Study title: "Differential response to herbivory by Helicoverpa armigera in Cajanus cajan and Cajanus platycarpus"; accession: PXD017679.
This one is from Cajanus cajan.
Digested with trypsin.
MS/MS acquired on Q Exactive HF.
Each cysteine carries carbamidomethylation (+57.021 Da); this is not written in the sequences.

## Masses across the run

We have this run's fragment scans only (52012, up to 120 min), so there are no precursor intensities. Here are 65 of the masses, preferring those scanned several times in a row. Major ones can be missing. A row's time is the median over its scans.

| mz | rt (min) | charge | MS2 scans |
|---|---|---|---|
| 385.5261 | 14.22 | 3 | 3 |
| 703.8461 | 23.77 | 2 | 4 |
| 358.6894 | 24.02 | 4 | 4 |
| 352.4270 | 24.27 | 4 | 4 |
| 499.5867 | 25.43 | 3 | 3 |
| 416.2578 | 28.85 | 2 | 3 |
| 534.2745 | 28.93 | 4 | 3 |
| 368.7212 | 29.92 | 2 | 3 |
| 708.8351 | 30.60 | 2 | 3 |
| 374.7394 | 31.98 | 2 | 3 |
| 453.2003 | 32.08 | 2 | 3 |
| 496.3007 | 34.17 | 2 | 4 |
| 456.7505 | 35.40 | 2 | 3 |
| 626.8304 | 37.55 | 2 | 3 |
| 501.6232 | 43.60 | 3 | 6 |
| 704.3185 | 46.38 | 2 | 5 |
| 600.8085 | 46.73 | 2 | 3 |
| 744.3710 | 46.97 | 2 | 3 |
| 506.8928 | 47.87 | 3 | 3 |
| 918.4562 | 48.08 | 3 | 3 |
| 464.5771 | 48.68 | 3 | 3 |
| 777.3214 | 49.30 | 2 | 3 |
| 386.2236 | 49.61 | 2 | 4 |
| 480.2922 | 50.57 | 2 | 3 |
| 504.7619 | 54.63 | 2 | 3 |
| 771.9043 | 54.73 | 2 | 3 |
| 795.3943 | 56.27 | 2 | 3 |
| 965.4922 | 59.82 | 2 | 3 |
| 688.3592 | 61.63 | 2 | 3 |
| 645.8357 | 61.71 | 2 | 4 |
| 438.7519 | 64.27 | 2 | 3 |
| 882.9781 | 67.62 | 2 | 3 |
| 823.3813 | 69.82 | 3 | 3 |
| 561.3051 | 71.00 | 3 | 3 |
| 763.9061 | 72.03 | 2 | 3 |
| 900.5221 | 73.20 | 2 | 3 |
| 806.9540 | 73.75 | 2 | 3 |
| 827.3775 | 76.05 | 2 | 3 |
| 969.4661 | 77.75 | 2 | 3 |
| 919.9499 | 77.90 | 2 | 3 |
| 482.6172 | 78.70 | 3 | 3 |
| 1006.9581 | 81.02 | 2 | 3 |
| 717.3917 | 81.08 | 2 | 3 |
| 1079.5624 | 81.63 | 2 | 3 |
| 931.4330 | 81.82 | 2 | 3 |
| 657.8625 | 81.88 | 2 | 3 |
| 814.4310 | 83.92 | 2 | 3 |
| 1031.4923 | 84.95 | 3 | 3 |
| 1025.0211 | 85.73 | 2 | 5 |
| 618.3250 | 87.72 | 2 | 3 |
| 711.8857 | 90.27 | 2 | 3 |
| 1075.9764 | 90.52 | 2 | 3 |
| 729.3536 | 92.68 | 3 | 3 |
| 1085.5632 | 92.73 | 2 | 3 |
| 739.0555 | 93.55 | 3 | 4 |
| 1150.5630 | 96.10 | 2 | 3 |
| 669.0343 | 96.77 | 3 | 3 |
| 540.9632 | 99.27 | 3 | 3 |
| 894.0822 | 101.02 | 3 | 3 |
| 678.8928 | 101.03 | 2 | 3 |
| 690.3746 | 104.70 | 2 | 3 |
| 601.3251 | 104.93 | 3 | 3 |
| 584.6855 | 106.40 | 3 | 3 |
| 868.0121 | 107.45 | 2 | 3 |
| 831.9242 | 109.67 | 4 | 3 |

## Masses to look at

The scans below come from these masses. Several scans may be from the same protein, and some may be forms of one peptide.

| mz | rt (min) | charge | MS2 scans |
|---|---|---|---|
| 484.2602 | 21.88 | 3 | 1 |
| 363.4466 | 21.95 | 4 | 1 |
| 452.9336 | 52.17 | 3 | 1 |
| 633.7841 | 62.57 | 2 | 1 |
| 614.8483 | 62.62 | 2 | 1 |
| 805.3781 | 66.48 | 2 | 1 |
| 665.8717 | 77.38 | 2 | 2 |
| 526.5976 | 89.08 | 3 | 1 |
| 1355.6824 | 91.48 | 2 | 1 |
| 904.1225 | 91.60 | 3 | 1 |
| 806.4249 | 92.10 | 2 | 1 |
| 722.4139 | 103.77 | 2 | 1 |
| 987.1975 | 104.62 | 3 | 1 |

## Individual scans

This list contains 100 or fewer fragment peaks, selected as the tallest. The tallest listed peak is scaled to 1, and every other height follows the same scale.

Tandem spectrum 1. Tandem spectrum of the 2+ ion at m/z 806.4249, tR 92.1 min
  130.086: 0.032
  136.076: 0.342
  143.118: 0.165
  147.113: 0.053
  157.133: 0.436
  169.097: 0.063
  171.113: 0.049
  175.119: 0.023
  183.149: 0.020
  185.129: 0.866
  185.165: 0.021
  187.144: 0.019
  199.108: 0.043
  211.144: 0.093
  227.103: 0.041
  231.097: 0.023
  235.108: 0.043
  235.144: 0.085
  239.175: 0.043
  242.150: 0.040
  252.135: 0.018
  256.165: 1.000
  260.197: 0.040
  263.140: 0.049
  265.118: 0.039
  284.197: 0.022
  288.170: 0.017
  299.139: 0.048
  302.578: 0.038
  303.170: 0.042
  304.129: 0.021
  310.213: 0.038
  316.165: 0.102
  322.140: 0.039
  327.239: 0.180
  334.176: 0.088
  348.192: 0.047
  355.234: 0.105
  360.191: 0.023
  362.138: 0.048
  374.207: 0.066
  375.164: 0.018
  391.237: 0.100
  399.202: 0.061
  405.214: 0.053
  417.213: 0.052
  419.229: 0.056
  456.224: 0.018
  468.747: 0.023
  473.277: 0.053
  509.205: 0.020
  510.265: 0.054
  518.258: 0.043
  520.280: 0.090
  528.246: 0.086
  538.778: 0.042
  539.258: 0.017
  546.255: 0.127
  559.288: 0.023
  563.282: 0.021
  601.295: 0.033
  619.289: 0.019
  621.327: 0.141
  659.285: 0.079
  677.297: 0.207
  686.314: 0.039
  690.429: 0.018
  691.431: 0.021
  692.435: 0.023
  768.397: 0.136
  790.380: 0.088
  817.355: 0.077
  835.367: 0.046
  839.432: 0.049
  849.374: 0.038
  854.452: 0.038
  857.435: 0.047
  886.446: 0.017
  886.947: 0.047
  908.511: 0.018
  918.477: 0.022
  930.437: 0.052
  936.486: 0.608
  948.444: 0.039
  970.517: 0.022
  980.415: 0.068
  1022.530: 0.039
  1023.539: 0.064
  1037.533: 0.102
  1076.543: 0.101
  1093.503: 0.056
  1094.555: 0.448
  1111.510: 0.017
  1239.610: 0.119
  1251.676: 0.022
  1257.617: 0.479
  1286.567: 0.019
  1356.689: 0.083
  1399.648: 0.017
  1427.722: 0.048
Matched peaks:
* 130.086 = y1-17
* 136.076 = imm(Y)
* 143.118 = internal-AV-28
* 147.113 = y1
* 157.133 = a2
* 169.097 = internal-PA
* 171.113 = internal-AV
* 185.129 = b2
* 199.108 = internal-TP
* 231.097 = internal-TE
* 235.144 = internal-VY-28
* 256.165 = b3
* 260.197 = y2
* 263.140 = internal-VY
* 284.197 = internal-LAV
* 304.129 = internal-YGT-18
* 316.165 = internal-PAF
* 322.140 = internal-YGT
* 327.239 = a4
* 334.176 = internal-AVY
* 355.234 = b4
* 362.138 = internal-TEM
* 374.207 = y3-17
* 391.237 = y3
* 417.213 = internal-TPAF
* 468.747 = y8^2+
* 509.205 = internal-FTEM
* 510.265 = y9-18^2+
* 520.280 = y4
* 538.778 = y10-18^2+
* 546.255 = internal-PAFTE
* 621.327 = y5
* 677.297 = internal-PAFTEM
* 768.397 = y6
* 839.432 = y7
* 918.477 = y8-18
* 936.486 = y8
* 1037.533 = y9
* 1076.543 = y10-18
* 1094.555 = y10
* 1239.610 = y11-18
* 1257.617 = y11
* 1356.689 = y12
* 1427.722 = y13
Best match: ALAVYGTPAFTEMIK
Est. probability: 0.99

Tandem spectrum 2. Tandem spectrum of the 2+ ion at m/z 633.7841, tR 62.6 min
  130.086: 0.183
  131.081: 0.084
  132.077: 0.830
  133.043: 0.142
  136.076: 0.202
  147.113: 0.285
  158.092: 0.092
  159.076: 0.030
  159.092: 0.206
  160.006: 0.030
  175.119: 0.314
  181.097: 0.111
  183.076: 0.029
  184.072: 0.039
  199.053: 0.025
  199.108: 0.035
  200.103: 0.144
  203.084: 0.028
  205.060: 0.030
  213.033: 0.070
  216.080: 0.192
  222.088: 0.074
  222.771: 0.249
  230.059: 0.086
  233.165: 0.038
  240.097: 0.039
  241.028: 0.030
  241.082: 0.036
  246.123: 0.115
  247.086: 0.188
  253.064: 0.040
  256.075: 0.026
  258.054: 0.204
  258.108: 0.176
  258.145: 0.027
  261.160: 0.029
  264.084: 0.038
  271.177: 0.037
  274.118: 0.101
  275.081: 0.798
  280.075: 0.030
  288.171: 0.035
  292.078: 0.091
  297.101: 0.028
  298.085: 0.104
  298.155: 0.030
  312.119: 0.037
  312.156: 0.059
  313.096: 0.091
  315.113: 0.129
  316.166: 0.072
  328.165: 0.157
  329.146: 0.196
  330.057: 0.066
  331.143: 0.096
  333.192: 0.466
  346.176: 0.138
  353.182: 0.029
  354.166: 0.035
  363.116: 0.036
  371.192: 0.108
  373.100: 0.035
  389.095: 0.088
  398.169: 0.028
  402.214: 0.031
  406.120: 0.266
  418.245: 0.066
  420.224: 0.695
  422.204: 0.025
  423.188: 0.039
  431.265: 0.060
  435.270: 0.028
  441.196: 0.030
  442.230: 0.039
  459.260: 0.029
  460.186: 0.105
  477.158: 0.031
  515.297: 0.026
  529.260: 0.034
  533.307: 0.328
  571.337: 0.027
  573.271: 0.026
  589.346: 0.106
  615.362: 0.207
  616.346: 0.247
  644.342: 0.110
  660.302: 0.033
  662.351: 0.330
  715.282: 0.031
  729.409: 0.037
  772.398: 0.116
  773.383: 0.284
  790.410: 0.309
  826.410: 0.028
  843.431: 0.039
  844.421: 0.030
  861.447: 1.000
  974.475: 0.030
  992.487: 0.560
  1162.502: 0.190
Matched peaks: none
Best match: unidentified

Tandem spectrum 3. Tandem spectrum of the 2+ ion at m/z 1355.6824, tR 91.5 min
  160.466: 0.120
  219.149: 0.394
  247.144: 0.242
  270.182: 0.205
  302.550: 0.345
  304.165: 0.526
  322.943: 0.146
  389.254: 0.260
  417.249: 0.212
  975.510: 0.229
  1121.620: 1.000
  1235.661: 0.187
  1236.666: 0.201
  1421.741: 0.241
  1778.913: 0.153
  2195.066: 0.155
Matched peaks:
* 219.149 = a2
* 247.144 = b2
* 270.182 = internal-VGI
* 304.165 = b3
* 389.254 = a4
* 417.249 = b4
* 1121.620 = y10
* 1235.661 = y11
* 1236.666 = y11 isotope
* 1421.741 = y12
Best match: FVGIVNGMDVQEWNPSTDKYIAVK
Est. probability: 0.90

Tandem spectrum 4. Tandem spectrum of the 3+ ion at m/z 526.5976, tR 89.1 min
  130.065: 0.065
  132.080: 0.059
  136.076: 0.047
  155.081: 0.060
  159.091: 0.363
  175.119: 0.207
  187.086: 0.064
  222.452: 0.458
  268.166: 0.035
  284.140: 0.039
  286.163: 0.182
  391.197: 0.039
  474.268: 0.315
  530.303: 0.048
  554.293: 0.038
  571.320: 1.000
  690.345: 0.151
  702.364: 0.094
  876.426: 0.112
Matched peaks:
* 155.081 = internal-PG
* 159.091 = imm(W)
* 175.119 = y1
* 268.166 = internal-PGL
* 286.163 = y5^2+
* 391.197 = b3
* 474.268 = y4
* 554.293 = y5-17
* 571.320 = y5
* 690.345 = b6
* 702.364 = y6
* 876.426 = b7
Best match: KFDVEAWMPGLER
Est. probability: 0.99

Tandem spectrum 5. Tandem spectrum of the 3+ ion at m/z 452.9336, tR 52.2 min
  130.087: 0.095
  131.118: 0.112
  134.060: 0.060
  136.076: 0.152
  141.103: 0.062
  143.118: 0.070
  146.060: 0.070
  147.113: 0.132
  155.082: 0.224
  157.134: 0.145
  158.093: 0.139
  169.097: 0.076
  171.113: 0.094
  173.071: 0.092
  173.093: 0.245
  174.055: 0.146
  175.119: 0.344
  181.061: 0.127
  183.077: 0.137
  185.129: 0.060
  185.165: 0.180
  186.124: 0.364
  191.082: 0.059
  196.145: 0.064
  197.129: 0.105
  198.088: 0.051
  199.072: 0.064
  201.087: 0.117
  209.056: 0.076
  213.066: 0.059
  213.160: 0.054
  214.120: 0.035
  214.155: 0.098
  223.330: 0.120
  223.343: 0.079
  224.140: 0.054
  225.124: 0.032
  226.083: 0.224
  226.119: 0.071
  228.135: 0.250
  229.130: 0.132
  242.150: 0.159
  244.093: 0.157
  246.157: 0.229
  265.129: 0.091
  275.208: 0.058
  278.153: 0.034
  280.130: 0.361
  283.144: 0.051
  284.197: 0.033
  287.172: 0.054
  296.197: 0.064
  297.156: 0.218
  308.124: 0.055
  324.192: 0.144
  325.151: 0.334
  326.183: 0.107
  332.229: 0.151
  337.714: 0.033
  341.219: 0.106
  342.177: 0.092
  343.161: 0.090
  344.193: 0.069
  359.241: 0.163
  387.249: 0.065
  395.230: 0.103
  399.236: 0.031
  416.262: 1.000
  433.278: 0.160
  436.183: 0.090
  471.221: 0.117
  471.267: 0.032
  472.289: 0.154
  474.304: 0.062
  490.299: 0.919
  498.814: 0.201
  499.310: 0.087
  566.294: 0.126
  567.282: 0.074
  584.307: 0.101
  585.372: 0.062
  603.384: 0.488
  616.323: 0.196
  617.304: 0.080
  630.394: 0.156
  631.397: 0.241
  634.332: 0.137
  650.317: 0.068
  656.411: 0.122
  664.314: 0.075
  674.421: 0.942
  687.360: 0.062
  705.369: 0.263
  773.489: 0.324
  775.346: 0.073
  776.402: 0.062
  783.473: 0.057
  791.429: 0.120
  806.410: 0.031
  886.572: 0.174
Matched peaks:
* 130.087 = y1-17
* 147.113 = y1
* 226.083 = b2-18
* 242.150 = internal-ALG
* 244.093 = b2
* 275.208 = y2
* 284.197 = internal-LVA
* 287.172 = internal-TGK
* 325.151 = b3-18
* 332.229 = y3
* 337.714 = y7^2+
* 341.219 = internal-VQL
* 342.177 = internal-NVQ
* 343.161 = b3
* 344.193 = internal-GTGK
* 387.249 = y8^2+
* 433.278 = y4
* 471.221 = b4
* 472.289 = y5-18
* 490.299 = y5
* 498.814 = y10-18^2+
* 499.310 = y10-17^2+
* 566.294 = b5-18
* 567.282 = b5-17
* 584.307 = b5
* 585.372 = y6-18
* 603.384 = y6
* 656.411 = y7-18
* 674.421 = y7
* 773.489 = y8
* 886.572 = y9
Best match: ENVQLVALGTGKK
Est. probability: 0.99

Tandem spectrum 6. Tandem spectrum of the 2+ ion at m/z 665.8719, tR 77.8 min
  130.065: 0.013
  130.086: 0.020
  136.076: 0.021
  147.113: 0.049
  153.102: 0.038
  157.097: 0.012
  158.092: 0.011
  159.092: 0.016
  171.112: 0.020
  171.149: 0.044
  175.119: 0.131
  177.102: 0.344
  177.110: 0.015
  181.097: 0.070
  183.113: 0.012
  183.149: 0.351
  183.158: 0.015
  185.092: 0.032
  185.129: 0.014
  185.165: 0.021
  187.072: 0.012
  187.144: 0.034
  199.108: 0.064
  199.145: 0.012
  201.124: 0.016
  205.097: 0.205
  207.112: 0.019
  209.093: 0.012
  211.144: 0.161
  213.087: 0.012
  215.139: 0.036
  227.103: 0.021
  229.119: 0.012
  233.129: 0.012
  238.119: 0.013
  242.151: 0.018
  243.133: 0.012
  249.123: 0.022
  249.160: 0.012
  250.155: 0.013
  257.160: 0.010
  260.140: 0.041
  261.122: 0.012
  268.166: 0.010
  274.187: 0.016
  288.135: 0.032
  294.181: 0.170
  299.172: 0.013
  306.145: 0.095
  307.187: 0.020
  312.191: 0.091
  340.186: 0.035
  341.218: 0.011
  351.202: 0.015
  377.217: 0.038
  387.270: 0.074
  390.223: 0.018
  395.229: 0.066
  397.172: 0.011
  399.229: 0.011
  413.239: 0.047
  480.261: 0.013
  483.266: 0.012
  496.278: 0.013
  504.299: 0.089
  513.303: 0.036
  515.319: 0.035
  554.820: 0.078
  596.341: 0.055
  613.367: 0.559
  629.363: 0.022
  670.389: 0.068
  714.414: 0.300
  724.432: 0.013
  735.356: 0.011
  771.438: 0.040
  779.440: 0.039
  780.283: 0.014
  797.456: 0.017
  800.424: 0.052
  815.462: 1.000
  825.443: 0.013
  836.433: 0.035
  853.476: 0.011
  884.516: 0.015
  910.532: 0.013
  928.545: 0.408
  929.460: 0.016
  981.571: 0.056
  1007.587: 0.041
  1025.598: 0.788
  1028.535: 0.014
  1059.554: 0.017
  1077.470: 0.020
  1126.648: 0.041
Matched peaks:
* 158.092 = y1-17
* 171.112 = internal-TP-28
* 175.119 = y1
* 177.102 = a2
* 181.097 = internal-TP-18
* 183.149 = internal-PL-28
* 187.144 = internal-LT-28
* 199.108 = internal-TP
* 205.097 = b2
* 209.093 = internal-PE-18
* 211.144 = internal-PL
* 215.139 = internal-LT
* 227.103 = internal-PE
* 243.133 = internal-EI
* 249.123 = internal-FT
* 257.160 = y2-17
* 274.187 = y2
* 288.135 = b3-18
* 294.181 = internal-TPL-18
* 306.145 = b3
* 312.191 = internal-TPL
* 340.186 = internal-PEI
* 387.270 = y3
* 399.229 = y7-18^2+
* 413.239 = internal-TPLT
* 504.299 = y9-18^2+
* 513.303 = y9^2+
* 554.820 = y10-18^2+
* 596.341 = y5-17
* 613.367 = y5
* 714.414 = y6
* 797.456 = y7-18
* 815.462 = y7
* 910.532 = y8-18
* 928.545 = y8
* 1007.587 = y9-18
* 1025.598 = y9
* 1126.648 = y10
Best match: GFTPLTTPEIVR
Est. probability: 0.99

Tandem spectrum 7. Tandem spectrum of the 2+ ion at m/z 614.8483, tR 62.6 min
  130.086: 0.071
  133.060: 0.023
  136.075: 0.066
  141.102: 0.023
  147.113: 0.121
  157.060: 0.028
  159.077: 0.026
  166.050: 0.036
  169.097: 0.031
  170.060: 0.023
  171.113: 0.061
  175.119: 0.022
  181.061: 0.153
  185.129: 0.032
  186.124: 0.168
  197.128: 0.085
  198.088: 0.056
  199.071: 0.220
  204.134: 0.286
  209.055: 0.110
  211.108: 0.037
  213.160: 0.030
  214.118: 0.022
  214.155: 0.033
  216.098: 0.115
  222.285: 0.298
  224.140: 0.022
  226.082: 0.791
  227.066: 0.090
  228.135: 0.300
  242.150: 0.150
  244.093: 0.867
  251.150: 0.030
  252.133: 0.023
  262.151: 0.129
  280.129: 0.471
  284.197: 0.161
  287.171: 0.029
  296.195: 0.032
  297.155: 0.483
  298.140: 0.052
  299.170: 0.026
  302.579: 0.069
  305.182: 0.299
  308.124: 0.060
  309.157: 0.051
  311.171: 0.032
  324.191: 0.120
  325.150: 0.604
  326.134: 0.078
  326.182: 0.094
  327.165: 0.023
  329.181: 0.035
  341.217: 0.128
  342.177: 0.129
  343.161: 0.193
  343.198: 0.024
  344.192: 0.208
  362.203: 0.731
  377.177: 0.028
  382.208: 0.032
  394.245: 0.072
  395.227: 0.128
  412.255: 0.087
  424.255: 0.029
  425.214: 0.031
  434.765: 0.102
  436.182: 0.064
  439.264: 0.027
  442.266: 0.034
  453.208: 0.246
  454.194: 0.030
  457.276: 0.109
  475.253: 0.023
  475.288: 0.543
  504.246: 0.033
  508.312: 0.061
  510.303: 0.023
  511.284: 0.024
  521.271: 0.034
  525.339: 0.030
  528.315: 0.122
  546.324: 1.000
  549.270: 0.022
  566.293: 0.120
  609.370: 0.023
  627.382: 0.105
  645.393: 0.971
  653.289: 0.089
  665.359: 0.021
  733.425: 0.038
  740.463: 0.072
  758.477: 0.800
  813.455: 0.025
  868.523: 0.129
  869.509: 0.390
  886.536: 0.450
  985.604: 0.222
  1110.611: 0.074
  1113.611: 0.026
Relative to scan 5, the neutral mass is about 128.10 Da lighter. Shared peaks include that scan's b2, b3 and y1. Moved by the same mass: scan 5's y3 to 204.134 (y2 here), y4 to 305.182 (y3 here), y5 to 362.203 (y4 here), y6 to 475.288 (y5 here), y7 to 546.324 (y6 here).
Matched peaks:
* 130.086 = y1-17
* 147.113 = y1
* 159.077 = internal-GT
* 171.113 = internal-VA
* 185.129 = internal-AL
* 186.124 = y2-18
* 204.134 = y2
* 213.160 = internal-LV
* 214.118 = internal-NV
* 214.155 = internal-QL-28
* 216.098 = a2
* 226.082 = b2-18
* 227.066 = b2-17
* 228.135 = internal-VQ
* 242.150 = internal-QL
* 244.093 = b2
* 284.197 = internal-LVA
* 287.171 = y3-18
* 305.182 = y3
* 325.150 = b3-18
* 326.134 = b3-17
* 329.181 = internal-LGTG
* 341.217 = internal-VQL
* 342.177 = internal-NVQ
* 343.161 = b3
* 343.198 = internal-ALGT
* 344.192 = y4-18
* 362.203 = y4
* 412.255 = internal-QLVA
* 434.765 = y9-18^2+
* 453.208 = b4-18
* 454.194 = b4-17
* 457.276 = y5-18
* 475.288 = y5
* 528.315 = y6-18
* 546.324 = y6
* 566.293 = b5-18
* 627.382 = y7-18
* 645.393 = y7
* 665.359 = b6-18
* 740.463 = y8-18
* 758.477 = y8
* 868.523 = y9-18
* 869.509 = y9-17
* 886.536 = y9
* 985.604 = y10
Best match: ENVQLVALGTGK
Est. probability: 0.99

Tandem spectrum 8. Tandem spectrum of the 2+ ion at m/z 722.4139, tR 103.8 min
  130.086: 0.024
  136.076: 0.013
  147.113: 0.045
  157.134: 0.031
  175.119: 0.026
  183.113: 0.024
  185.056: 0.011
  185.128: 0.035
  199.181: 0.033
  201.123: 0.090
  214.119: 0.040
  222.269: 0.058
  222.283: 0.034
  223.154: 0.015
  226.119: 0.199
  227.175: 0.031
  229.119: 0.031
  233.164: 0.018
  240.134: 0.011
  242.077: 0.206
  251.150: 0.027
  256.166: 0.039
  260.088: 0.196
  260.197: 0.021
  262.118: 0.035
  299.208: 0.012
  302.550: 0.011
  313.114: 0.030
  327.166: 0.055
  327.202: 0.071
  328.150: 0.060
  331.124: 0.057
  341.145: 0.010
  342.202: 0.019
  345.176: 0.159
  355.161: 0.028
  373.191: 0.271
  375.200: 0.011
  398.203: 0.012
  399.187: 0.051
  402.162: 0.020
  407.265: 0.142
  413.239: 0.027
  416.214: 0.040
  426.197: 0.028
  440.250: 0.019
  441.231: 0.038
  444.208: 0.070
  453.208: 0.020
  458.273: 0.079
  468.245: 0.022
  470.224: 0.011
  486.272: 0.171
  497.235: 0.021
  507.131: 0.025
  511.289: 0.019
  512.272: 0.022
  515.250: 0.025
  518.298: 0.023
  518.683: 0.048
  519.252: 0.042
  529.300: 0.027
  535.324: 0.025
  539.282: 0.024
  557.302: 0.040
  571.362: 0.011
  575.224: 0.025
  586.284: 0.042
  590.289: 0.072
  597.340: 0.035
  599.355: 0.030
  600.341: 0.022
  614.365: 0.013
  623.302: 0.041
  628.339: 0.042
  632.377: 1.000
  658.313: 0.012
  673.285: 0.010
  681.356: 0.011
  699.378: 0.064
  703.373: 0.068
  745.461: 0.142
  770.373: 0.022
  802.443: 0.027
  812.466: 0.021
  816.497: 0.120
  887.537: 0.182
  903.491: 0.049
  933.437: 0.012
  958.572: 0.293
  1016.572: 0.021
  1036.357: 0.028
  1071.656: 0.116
Matched peaks:
* 130.086 = y1-17
* 147.113 = y1
* 157.134 = internal-LA-28
* 185.128 = internal-LA
* 199.181 = internal-IL-28
* 201.123 = internal-DI-28
* 214.119 = internal-AAA
* 226.119 = internal-PQ
* 227.175 = internal-IL
* 229.119 = internal-DI
* 242.077 = b3-18
* 256.166 = internal-LAA
* 260.088 = b3
* 260.197 = y2
* 327.202 = internal-LAAA
* 342.202 = internal-DIL
* 355.161 = b4-18
* 407.265 = y3
* 413.239 = internal-DILA
* 468.245 = b5-18
* 486.272 = internal-IPQF
* 518.298 = y4-17
* 535.324 = y4
* 539.282 = b6-18
* 632.377 = y5
* 681.356 = b8-18
* 745.461 = y6
* 816.497 = y7
* 887.537 = y8
* 958.572 = y9
* 1071.656 = y10
Best match: GSDILAAAIPQFIK
Est. probability: 0.99

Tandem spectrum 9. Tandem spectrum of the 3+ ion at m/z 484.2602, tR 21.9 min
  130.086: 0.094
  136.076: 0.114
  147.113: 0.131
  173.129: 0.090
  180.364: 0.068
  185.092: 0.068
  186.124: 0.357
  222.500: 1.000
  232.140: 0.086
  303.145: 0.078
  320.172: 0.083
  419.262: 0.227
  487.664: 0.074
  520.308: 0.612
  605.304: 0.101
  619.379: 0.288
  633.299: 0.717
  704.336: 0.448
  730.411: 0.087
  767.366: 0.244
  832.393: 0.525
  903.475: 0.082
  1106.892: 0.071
Matched peaks:
* 130.086 = y1-17
* 136.076 = imm(Y)
* 147.113 = y1
* 185.092 = internal-PS
* 186.124 = internal-GK
* 303.145 = b2-17
* 320.172 = b2
* 419.262 = y4
* 520.308 = y5
* 605.304 = a5
* 619.379 = y6
* 633.299 = b5
* 704.336 = b6
* 730.411 = y7-17
* 832.393 = b7
Best match: YRPSEAQVTSGKK
Est. probability: 0.99

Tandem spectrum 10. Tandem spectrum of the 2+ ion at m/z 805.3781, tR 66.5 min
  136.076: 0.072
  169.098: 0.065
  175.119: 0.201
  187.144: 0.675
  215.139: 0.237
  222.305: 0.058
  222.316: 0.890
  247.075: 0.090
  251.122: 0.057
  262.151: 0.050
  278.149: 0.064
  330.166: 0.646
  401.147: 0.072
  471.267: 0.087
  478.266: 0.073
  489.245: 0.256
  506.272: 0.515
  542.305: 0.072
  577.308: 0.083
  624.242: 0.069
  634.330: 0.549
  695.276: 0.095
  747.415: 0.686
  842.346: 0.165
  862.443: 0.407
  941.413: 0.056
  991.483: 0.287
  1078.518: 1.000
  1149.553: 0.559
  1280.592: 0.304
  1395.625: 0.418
Matched peaks:
* 136.076 = imm(Y)
* 169.098 = internal-AP
* 175.119 = y1
* 187.144 = a2
* 215.139 = b2
* 247.075 = internal-DM
* 330.166 = b3
* 489.245 = y4-17
* 506.272 = y4
* 577.308 = y5
* 634.330 = y6
* 747.415 = y7
* 862.443 = y8
* 991.483 = y9
* 1078.518 = y10
* 1149.553 = y11
* 1280.592 = y12
* 1395.625 = y13
Best match: TLDMASEDLGAPAYR
Est. probability: 0.99

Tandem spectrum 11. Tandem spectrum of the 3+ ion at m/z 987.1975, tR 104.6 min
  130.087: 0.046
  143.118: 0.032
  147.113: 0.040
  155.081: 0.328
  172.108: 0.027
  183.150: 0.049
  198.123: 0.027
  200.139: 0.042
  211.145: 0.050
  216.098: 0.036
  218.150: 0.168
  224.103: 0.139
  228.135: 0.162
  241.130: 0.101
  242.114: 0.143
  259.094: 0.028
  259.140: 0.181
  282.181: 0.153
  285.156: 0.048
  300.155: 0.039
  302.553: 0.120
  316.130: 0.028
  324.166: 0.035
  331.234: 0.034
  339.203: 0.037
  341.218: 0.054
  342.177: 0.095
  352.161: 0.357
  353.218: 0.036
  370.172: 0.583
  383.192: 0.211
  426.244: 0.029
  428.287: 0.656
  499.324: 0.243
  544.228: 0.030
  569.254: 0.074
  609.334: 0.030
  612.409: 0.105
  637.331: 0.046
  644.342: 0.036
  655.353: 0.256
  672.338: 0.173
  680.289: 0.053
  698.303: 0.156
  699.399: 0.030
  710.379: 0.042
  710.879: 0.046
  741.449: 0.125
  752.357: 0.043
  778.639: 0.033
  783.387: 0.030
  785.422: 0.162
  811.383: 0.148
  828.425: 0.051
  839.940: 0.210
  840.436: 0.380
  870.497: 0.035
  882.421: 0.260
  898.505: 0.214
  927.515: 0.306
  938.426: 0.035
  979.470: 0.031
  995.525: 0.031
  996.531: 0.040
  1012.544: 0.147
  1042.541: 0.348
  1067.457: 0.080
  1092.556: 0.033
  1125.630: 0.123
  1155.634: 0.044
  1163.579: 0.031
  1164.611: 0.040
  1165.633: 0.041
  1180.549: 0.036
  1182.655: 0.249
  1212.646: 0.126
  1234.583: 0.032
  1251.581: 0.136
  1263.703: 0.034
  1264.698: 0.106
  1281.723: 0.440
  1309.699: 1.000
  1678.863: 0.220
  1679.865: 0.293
Matched peaks:
* 130.087 = y1-17
* 147.113 = y1
* 155.081 = internal-PG
* 183.150 = internal-PL-28
* 200.139 = y2-18
* 211.145 = internal-PL
* 216.098 = internal-SQ
* 218.150 = y2
* 224.103 = internal-PGS-18
* 228.135 = internal-LN
* 242.114 = internal-PGS
* 259.094 = internal-EE
* 282.181 = internal-IAP
* 285.156 = internal-NLG
* 316.130 = internal-WE
* 331.234 = y3
* 341.218 = internal-LLN
* 353.218 = internal-APLA
* 370.172 = internal-PGSQ
* 383.192 = internal-PGID
* 428.287 = y4
* 499.324 = y5
* 569.254 = internal-PGIDGE
* 612.409 = y6
* 644.342 = a5
* 655.353 = y13^2+
* 672.338 = b5
* 710.379 = y14-18^2+
* 710.879 = y14-17^2+
* 741.449 = y7
* 785.422 = b6
* 839.940 = y17^2+
* 840.436 = y17^2+ isotope
* 870.497 = y8
* 898.505 = b7
* 927.515 = y9
* 995.525 = b8-17
* 1012.544 = b8
* 1042.541 = y10
* 1125.630 = b9
* 1155.634 = y11
* 1165.633 = b10-17
* 1182.655 = b10
* 1212.646 = y12
* 1263.703 = b11-18
* 1264.698 = b11-17
* 1281.723 = b11
* 1309.699 = y13
* 1678.863 = y17
* 1679.865 = y17 isotope
Best match: KWEEVLLNLGVPGSQPGIDGEEIAPLAK
Est. probability: 0.99

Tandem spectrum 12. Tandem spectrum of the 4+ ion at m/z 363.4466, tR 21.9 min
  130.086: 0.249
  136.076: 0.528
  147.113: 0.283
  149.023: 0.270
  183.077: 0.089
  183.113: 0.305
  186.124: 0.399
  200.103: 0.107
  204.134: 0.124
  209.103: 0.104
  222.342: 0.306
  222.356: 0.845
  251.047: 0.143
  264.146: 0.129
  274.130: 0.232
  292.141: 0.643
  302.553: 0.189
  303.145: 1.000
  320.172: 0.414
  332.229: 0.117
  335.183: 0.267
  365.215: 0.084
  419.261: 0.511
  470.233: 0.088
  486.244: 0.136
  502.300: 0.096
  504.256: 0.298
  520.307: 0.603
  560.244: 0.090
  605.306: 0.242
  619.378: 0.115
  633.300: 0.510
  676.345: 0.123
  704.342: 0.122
Same neutral mass as scan 9, at another charge and at about the same time. The peaks in common include that scan's b2, b5, b6, y1, y4, y5 and y6.
Matched peaks:
* 130.086 = y1-17
* 136.076 = imm(Y)
* 147.113 = y1
* 186.124 = internal-GK
* 200.103 = internal-AQ
* 303.145 = b2-17
* 320.172 = b2
* 332.229 = y3
* 365.215 = y7-18^2+
* 419.261 = y4
* 470.233 = internal-RPSE
* 486.244 = b4-18
* 502.300 = y5-18
* 504.256 = b4
* 520.307 = y5
* 605.306 = a5
* 619.378 = y6
* 633.300 = b5
* 676.345 = a6
* 704.342 = b6
Best match: YRPSEAQVTSGKK
Est. probability: 0.99

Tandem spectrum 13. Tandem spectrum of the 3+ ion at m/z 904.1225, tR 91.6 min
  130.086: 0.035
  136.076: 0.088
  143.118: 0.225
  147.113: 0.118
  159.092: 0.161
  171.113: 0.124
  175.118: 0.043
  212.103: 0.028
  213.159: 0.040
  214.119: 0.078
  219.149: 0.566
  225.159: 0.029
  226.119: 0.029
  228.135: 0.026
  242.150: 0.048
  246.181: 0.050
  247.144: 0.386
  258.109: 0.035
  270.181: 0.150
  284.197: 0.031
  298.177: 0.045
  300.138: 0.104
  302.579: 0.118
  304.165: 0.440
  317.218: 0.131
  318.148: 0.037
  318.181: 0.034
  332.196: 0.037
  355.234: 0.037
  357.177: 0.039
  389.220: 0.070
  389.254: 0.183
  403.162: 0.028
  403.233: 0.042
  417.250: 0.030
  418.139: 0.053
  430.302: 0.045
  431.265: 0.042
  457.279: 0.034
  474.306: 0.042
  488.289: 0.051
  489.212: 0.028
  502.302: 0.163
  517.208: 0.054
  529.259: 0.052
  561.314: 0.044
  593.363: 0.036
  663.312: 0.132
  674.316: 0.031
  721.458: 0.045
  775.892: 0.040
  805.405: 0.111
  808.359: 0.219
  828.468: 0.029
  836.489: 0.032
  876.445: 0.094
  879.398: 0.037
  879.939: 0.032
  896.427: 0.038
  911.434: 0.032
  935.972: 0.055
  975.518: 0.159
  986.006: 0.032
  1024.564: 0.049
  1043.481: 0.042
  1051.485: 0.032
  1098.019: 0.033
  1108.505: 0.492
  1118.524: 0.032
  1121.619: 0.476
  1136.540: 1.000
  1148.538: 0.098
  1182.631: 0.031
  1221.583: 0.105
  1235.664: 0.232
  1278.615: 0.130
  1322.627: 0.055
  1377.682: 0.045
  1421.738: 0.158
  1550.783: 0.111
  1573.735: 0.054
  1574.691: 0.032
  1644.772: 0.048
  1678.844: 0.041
Same neutral mass as scan 3, at another charge and at about the same time. Recurring here: scan 3's b2, b3, b4, y10, y11 and y12.
Matched peaks:
* 130.086 = y1-17
* 136.076 = imm(Y)
* 147.113 = y1
* 159.092 = imm(W)
* 219.149 = a2
* 246.181 = y2
* 247.144 = b2
* 270.181 = internal-VGI
* 284.197 = internal-IAV
* 304.165 = b3
* 317.218 = y3
* 357.177 = internal-VQE
* 389.254 = a4
* 403.162 = internal-GMDV
* 417.250 = b4
* 418.139 = internal-NGMD
* 430.302 = y4
* 529.259 = internal-PSTDK
* 561.314 = y10^2+
* 593.363 = y5
* 721.458 = y6
* 775.892 = y13^2+
* 836.489 = y7
* 1024.564 = y9
* 1098.019 = y19^2+
* 1121.619 = y10
* 1235.664 = y11
* 1421.738 = y12
* 1550.783 = y13
* 1678.844 = y14
Best match: FVGIVNGMDVQEWNPSTDKYIAVK
Est. probability: 0.99

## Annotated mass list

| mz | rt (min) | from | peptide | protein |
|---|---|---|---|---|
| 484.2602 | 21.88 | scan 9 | YRPSEAQVTSGKK | serine--tRNA ligase (A0A151RDU9) |
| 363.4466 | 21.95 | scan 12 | YRPSEAQVTSGKK | serine--tRNA ligase (A0A151RDU9) |
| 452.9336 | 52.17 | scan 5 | ENVQLVALGTGKK | Granule-bound starch synthase 1, chloroplastic/amyloplastic (A0A151SMA7) |
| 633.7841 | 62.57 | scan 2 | no label | - |
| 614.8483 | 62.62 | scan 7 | ENVQLVALGTGK | Granule-bound starch synthase 1, chloroplastic/amyloplastic (A0A151SMA7) |
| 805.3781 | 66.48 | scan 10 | TLDMASEDLGAPAYR | serine--tRNA ligase (A0A151RDU9) |
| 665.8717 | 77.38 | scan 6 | GFTPLTTPEIVR | serine--tRNA ligase (A0A151RDU9) |
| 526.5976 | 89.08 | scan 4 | KFDVEAWMPGLER | serine--tRNA ligase (A0A151RDU9) |
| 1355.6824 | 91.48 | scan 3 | FVGIVNGMDVQEWNPSTDKYIAVK | Granule-bound starch synthase 1, chloroplastic/amyloplastic (A0A151SMA7) |
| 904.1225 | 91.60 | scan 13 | FVGIVNGMDVQEWNPSTDKYIAVK | Granule-bound starch synthase 1, chloroplastic/amyloplastic (A0A151SMA7) |
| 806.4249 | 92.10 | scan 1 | ALAVYGTPAFTEMIK | Granule-bound starch synthase 1, chloroplastic/amyloplastic (A0A151SMA7) |
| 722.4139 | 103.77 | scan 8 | GSDILAAAIPQFIK | Granule-bound starch synthase 1, chloroplastic/amyloplastic (A0A151SMA7) |
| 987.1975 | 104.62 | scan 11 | KWEEVLLNLGVPGSQPGIDGEEIAPLAK | Granule-bound starch synthase 1, chloroplastic/amyloplastic (A0A151SMA7) |

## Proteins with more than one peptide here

- Scans 1, 3, 5, 7, 8, 11 and 13: 6 peptides of Granule-bound starch synthase 1, chloroplastic/amyloplastic (KK1_002097, A0A151SMA7). These scans cover residues 355-378, 421-447, 554-568 and 583-610 of its 616 residues.
- Scans 4, 6, 9, 10 and 12: 4 peptides of serine--tRNA ligase (KK1_038096, A0A151RDU9). These scans cover residues 150-161, 280-307 and 329-341 of its 401 residues.